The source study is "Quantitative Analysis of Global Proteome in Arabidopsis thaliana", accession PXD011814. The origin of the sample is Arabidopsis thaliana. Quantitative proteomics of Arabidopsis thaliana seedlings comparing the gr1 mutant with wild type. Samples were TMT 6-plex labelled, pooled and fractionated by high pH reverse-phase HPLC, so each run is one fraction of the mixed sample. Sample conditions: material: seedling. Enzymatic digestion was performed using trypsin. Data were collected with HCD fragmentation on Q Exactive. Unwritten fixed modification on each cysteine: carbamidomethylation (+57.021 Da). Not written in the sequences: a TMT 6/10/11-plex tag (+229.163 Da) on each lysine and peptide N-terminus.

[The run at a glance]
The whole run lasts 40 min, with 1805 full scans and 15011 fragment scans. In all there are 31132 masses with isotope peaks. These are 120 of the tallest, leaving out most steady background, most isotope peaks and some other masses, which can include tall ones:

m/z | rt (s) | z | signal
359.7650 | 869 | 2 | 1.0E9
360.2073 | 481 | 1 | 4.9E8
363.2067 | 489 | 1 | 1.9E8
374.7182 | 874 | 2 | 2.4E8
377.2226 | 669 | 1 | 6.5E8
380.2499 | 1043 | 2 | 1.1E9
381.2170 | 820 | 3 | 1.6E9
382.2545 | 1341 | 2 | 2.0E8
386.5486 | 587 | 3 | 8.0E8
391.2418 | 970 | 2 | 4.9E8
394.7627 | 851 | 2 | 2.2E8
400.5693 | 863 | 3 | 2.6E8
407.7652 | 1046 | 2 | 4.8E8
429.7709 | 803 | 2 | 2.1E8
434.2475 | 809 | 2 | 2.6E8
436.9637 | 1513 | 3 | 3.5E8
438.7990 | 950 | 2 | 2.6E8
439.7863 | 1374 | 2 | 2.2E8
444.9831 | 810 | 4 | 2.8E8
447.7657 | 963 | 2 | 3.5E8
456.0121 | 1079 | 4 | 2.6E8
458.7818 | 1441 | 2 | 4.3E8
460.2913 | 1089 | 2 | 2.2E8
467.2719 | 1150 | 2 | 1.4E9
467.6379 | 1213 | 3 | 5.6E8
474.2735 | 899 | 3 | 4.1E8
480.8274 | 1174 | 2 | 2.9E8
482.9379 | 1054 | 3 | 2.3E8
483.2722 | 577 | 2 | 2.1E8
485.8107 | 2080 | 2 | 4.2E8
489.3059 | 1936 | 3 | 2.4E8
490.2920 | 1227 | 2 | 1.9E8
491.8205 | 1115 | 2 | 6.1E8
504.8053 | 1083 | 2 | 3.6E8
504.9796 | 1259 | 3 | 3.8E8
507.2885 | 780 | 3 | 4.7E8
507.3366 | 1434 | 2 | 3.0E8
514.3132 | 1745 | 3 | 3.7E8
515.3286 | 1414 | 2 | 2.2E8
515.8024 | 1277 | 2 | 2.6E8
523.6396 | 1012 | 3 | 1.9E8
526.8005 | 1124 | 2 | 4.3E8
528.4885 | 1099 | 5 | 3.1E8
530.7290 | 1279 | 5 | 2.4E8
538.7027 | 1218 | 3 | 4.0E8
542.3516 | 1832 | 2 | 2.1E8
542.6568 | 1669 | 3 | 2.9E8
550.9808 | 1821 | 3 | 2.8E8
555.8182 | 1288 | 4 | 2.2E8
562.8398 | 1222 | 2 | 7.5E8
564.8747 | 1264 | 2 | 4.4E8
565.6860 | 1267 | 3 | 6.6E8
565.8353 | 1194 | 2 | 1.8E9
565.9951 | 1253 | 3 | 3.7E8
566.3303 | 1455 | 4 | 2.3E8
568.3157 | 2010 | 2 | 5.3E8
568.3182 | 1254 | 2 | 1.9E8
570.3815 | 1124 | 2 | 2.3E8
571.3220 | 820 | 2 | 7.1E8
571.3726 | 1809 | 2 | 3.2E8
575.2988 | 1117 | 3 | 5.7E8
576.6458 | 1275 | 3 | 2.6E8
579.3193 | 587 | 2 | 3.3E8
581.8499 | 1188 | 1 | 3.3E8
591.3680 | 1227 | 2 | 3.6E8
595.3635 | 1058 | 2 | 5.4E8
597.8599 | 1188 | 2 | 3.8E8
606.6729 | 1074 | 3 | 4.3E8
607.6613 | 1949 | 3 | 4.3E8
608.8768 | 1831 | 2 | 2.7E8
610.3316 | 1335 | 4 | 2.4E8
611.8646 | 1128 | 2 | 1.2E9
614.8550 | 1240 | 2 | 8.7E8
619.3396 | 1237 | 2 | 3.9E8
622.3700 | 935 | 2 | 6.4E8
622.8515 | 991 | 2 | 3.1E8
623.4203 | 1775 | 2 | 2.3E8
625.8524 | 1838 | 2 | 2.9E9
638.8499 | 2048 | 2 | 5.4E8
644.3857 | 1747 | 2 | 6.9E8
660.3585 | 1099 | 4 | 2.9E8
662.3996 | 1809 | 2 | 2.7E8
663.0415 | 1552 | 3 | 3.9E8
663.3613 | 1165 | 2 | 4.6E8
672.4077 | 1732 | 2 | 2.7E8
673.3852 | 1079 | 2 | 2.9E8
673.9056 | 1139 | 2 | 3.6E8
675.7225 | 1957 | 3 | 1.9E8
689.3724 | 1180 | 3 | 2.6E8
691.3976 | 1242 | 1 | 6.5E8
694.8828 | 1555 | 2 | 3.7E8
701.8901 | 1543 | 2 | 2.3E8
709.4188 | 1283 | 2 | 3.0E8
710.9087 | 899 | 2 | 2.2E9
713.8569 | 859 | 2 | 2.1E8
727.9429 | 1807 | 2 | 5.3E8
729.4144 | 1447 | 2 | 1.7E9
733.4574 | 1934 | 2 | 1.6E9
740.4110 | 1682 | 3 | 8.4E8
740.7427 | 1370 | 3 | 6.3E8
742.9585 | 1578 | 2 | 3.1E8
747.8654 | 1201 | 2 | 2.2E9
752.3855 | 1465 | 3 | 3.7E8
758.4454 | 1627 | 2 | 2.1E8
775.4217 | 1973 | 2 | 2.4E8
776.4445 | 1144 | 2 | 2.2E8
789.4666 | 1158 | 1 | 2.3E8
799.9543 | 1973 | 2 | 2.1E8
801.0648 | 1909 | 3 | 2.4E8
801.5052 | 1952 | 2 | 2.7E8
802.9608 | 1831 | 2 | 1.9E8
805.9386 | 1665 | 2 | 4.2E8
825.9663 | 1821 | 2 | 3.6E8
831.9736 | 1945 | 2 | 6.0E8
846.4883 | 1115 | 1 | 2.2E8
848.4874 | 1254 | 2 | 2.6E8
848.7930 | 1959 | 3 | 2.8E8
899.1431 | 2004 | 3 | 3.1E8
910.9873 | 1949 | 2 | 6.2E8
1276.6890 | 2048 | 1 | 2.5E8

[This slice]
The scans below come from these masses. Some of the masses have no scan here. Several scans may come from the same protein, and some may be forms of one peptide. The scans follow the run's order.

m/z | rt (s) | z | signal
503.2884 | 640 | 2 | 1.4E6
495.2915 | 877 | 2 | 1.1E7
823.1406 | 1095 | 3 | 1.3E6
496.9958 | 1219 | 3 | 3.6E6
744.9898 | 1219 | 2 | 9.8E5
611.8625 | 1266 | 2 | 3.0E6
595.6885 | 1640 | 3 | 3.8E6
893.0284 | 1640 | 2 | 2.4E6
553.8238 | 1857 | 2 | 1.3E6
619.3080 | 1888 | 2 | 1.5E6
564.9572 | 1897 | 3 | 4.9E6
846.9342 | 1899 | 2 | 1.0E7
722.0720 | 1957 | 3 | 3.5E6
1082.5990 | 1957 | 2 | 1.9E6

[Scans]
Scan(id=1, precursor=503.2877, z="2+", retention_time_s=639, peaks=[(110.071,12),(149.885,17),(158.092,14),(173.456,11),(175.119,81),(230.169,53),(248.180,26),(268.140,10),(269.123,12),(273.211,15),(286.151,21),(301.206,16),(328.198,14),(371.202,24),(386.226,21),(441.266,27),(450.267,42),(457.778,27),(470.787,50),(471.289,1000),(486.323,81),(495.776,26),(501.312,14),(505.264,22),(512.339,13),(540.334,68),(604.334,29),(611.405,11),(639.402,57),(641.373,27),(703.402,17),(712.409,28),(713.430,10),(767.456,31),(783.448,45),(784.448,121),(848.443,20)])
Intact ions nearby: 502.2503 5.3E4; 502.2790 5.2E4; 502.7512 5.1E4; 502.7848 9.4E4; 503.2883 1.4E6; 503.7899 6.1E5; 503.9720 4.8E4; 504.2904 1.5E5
Ranked matches:
1. AGM(+15.99)VVQR 0.90
Peak assignments: 471.289 (prec-CH4SO++); 175.119 (y1+); 540.334 (b4-CH4SO+); 639.402 (b5-CH4SO+); 230.169 (intact tag); 767.456 (b6-CH4SO+); 604.334 (b4+); 641.373 (y6-CH4SO+); 441.266 (b3-CH4SO+); 505.264 (b3+); 286.151 (y2-NH3+); 703.402 (b5+); 301.206 (b1+); 273.211 (a1+); 501.312 (y4+); 158.092 (y1-NH3+)

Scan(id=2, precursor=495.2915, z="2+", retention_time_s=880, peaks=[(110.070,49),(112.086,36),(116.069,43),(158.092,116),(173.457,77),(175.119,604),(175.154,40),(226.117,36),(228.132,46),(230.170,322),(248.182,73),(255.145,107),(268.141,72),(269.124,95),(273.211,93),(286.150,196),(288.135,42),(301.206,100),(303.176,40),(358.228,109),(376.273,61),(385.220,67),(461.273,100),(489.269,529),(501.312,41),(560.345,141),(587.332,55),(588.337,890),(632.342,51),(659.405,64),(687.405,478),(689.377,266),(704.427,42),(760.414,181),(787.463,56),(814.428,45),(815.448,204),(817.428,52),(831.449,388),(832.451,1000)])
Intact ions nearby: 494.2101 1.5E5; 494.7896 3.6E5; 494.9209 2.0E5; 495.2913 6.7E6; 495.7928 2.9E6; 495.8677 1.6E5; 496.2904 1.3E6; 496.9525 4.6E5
Relative to scan 1, this peptide measures about 15.99 Da lighter. The peaks in common include scan 1's b1+, y1+ and y4+. Shifted by that mass: that scan's b3+ to 489.269, b4+ to 588.337, b5+ to 687.405.
Ranked matches:
1. AGMVVQR 0.99
Peak assignments: 588.337 (b4+); 175.119 (y1+); 489.269 (b3+); 687.405 (b5+); 230.170 (intact tag); 689.377 (y6+); 286.150 (y2-NH3+); 560.345 (a4+); 158.092 (y1-NH3+); 358.228 (b2+); 461.273 (a3+); 301.206 (b1+); 273.211 (a1+); 385.220 (y3-NH3+); 228.132 (internal VQ); 288.135 (internal GMV); 501.312 (y4+); 303.176 (y2+); 112.086 (R-NH3 immonium)

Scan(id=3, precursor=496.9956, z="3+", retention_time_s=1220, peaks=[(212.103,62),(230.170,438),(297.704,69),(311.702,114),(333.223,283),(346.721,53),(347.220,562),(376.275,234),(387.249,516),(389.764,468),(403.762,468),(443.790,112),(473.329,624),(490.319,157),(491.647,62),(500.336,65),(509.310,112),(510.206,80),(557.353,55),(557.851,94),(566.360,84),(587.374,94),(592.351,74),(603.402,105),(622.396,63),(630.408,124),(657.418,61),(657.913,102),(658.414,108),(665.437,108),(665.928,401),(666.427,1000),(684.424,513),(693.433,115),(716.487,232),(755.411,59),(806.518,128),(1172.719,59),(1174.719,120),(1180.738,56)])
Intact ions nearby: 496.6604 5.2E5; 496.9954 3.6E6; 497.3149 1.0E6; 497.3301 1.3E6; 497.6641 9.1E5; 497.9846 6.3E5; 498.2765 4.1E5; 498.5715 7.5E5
Ranked matches:
1. AKDLLNK 0.98
Peak assignments: 387.249 (b3++); 230.170 (intact tag); 376.275 (y1+); 716.487 (y4+); 490.319 (y2+); 443.790 (b4++); 603.402 (y3+); 500.336 (b5++); 557.353 (b6++)

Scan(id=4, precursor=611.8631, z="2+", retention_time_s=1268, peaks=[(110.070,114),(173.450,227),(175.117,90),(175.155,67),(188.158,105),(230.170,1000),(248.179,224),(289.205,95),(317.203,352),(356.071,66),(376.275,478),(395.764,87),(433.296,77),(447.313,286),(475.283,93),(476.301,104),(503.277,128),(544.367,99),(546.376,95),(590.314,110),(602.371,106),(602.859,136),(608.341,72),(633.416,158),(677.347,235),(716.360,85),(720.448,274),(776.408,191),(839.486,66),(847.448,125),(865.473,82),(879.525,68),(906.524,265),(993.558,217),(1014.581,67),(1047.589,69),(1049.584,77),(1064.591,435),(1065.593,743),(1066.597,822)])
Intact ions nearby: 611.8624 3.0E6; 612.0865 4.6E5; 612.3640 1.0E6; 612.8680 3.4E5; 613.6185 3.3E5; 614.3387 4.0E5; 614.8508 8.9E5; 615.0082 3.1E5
Ranked matches:
1. SWSSVAK 0.99
Peak assignments: 230.170 (intact tag); 376.275 (y1+); 317.203 (b1+); 447.313 (y2+); 720.448 (y5+); 906.524 (y6+); 677.347 (b4+); 776.408 (b5+); 633.416 (y4+); 602.859 (prec-H2O++); 503.277 (b2+); 847.448 (b6+); 590.314 (b3+); 546.376 (y3+); 289.205 (a1+); 475.283 (a2+)

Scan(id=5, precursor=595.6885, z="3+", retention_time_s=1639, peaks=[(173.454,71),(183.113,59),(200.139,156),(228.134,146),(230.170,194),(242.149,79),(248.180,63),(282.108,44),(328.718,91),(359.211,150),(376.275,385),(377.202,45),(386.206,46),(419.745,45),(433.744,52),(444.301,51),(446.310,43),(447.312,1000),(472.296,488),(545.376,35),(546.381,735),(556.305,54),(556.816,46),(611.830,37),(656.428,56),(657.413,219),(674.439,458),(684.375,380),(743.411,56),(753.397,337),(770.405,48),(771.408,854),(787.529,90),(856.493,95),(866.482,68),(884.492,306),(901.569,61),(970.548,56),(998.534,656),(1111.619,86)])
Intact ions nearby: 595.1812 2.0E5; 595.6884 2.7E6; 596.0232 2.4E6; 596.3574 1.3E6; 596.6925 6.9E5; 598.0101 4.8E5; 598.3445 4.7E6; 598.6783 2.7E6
Ranked matches:
1. EIPDSINIQVAK 0.99
Peak assignments: 447.312 (y2+); 771.408 (b5+); 546.381 (y3+); 998.534 (b7+); 472.296 (b2+); 674.439 (y4+); 376.275 (y1+); 684.375 (b4+); 753.397 (b5-H2O+); 884.492 (b6+); 657.413 (y4-NH3+); 230.170 (intact tag); 200.139 (internal IN-CO); 359.211 (b1+); 228.134 (internal IN); 856.493 (a6+); 787.529 (y5+); 1111.619 (b8+); 242.149 (internal IQ); 866.482 (b6-H2O+); 901.569 (y6+); 743.411 (a5+); 656.428 (y4-H2O+); 444.301 (a2+)

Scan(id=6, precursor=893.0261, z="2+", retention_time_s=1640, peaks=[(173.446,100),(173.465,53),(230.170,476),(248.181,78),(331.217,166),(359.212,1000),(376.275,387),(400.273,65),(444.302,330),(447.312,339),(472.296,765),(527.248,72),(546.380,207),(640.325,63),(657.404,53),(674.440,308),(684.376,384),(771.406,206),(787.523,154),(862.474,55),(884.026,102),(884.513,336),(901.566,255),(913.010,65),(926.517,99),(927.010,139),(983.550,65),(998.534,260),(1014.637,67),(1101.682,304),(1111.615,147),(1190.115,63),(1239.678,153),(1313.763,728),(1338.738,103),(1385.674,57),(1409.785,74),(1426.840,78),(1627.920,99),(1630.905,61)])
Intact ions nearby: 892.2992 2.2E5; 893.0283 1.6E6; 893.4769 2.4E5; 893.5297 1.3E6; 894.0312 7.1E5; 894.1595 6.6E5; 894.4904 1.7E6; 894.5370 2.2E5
The same neutral mass as scan 5, in a different charge state and at about the same time. The peaks in common include that scan's b7+, b8+, y1+, y2+, y3+, y4+, y5+ and y6+.
Ranked matches:
1. EIPDSINIQVAK 0.99
Peak assignments: 359.212 (b1+); 472.296 (b2+); 1313.763 (y10+); 230.170 (intact tag); 376.275 (y1+); 684.376 (b4+); 447.312 (y2+); 884.513 (prec-NH3++); 444.302 (a2+); 674.440 (y4+); 1101.682 (y8+); 998.534 (b7+); 901.566 (y6+); 546.380 (y3+); 771.406 (b5+); 331.217 (a1+); 787.523 (y5+); 1239.678 (b9+); 1111.615 (b8+); 1338.738 (b10+); 884.026 (prec-H2O++); 1426.840 (y11+); 1409.785 (b11+); 527.248 (internal PDSIN); 640.325 (internal PDSINI)

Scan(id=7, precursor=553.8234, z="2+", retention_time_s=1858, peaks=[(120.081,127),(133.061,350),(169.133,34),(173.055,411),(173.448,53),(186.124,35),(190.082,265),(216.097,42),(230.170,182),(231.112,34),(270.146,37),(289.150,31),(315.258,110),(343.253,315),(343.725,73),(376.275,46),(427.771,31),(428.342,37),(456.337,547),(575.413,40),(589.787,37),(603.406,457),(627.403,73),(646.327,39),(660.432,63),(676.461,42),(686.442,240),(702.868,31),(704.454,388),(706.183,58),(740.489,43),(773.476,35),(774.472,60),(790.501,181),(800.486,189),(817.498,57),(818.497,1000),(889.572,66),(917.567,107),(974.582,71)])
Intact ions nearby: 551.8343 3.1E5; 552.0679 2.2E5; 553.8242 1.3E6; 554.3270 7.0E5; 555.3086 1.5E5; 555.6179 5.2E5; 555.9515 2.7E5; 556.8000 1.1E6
Ranked matches:
1. IIFTNVGN 0.99
Peak assignments: 818.497 (b5+); 456.337 (b2+); 603.406 (b3+); 173.055 (y2-NH3+); 704.454 (b4+); 133.061 (y1+); 343.253 (b1+); 190.082 (y2+); 686.442 (b4-H2O+); 800.486 (b5-H2O+); 230.170 (intact tag); 790.501 (a5+); 120.081 (F immonium); 315.258 (a1+); 917.567 (b6+); 974.582 (b7+); 889.572 (a6+); 676.461 (a4+); 216.097 (internal TN); 575.413 (a3+); 428.342 (a2+); 289.150 (y3+)

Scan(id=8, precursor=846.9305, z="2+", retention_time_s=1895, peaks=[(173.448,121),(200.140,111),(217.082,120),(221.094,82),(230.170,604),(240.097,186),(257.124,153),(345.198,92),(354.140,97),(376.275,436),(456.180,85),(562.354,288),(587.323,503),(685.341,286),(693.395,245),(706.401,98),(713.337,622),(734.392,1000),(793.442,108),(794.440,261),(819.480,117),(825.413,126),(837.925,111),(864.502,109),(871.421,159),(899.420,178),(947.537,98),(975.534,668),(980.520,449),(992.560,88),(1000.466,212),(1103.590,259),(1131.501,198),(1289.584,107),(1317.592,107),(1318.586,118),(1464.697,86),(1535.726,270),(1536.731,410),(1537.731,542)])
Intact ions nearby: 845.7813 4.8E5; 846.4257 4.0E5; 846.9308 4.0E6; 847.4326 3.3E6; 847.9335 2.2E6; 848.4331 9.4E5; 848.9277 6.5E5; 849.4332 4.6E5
Ranked matches:
1. DLEFLQQQNIES 0.90
Peak assignments: 734.392 (b4+); 975.534 (b6+); 230.170 (intact tag); 587.323 (b3+); 1103.590 (b7+); 217.082 (y2-H2O+); 837.925 (prec-H2O++); 706.401 (a4+); 947.537 (a6+); 345.198 (b1+)

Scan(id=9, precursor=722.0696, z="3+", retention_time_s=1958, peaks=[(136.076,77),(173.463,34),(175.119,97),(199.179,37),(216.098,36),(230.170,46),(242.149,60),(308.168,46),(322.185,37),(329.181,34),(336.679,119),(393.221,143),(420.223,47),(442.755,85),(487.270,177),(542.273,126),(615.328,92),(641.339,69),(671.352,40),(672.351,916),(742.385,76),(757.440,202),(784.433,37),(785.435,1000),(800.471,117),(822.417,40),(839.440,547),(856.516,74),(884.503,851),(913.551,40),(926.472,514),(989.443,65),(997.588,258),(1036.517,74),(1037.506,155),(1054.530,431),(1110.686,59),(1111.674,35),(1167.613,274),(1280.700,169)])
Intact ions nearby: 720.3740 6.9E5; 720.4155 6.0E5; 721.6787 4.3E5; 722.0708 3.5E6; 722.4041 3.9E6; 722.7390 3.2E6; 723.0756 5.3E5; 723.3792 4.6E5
Ranked matches:
1. AADQGLVILQSPTVGYFR 0.99
Peak assignments: 785.435 (b6+); 672.351 (b5+); 884.503 (b7+); 839.440 (y7+); 926.472 (y8+); 1054.530 (y9+); 1167.613 (y10+); 997.588 (b8+); 757.440 (a6+); 487.270 (b3+); 1280.700 (y11+); 1037.506 (y9-NH3+); 542.273 (y4+); 175.119 (y1+); 615.328 (b4+); 136.076 (Y immonium); 742.385 (y6+); 1036.517 (y9-H2O+); 641.339 (y5+); 242.149 (internal LQ); 420.223 (y7++); 230.170 (intact tag); 822.417 (y7-NH3+); 322.185 (y2+); 216.098 (internal QS); 329.181 (internal LQS)

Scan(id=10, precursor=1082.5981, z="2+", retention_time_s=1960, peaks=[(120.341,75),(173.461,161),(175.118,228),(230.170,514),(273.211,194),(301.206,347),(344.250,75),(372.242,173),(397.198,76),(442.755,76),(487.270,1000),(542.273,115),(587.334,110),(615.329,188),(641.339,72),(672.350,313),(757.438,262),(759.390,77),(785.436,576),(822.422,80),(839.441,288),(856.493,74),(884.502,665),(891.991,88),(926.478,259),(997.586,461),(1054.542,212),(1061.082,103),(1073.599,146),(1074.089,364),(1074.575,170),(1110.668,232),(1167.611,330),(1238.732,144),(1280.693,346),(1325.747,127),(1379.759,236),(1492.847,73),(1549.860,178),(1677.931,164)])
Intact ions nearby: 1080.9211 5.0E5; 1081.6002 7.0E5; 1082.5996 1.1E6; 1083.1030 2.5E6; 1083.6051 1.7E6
The same neutral mass as scan 9, at another charge and at about the same time. The peaks in common include scan 9's y1+, y4+, y5+, y7+, y8+, y9+, y10+ and y11+.
Ranked matches:
1. AADQGLVILQSPTVGYFR 0.99
Peak assignments: 487.270 (b3+); 884.502 (b7+); 785.436 (b6+); 230.170 (intact tag); 997.586 (b8+); 1074.089 (prec-NH3++); 301.206 (b1+); 1280.693 (y11+); 1167.611 (y10+); 672.350 (b5+); 839.441 (y7+); 757.438 (a6+); 926.478 (y8+); 1379.759 (y12+); 1110.668 (b9+); 175.118 (y1+); 1054.542 (y9+); 273.211 (a1+); 615.329 (b4+); 1549.860 (y14+); 372.242 (b2+); 1677.931 (y15+); 1073.599 (prec-H2O++); 1238.732 (b10+); 1325.747 (b11+); 542.273 (y4+); 587.334 (a4+); 822.422 (y7-NH3+); 344.250 (a2+); 1492.847 (y13+); 641.339 (y5+)

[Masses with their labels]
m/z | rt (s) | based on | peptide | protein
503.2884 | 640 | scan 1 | AGM(+15.99)VVQR | VDAC4
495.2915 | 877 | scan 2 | AGMVVQR | VDAC4
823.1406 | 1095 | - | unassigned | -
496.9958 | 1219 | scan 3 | AKDLLNK | VDAC4
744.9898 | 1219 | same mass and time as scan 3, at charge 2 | AKDLLNK | VDAC4
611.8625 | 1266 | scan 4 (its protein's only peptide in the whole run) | SWSSVAK | At1g26690 (rests on one peptide)
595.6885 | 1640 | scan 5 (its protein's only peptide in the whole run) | EIPDSINIQVAK | RBSK (rests on one peptide)
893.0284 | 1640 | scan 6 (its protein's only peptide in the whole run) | EIPDSINIQVAK | RBSK (rests on one peptide)
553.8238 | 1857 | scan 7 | IIFTNVGN | GGAT1 (or a close relative)
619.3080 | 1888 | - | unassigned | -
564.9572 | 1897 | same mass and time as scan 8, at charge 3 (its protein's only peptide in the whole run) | DLEFLQQQNIES | PSA3 (rests on one peptide)
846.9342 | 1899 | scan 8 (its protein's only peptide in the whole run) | DLEFLQQQNIES | PSA3 (rests on one peptide)
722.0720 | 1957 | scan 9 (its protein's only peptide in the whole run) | AADQGLVILQSPTVGYFR | BLP1 (rests on one peptide)
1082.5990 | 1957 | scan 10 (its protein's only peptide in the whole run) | AADQGLVILQSPTVGYFR | BLP1 (rests on one peptide)

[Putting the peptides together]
- Scans 1, 2 and 3: 2 peptides of Mitochondrial outer membrane protein porin 4 (VDAC4, Q9FKM2). These scans cover residues 15-21 and 235-241 of its 274 residues.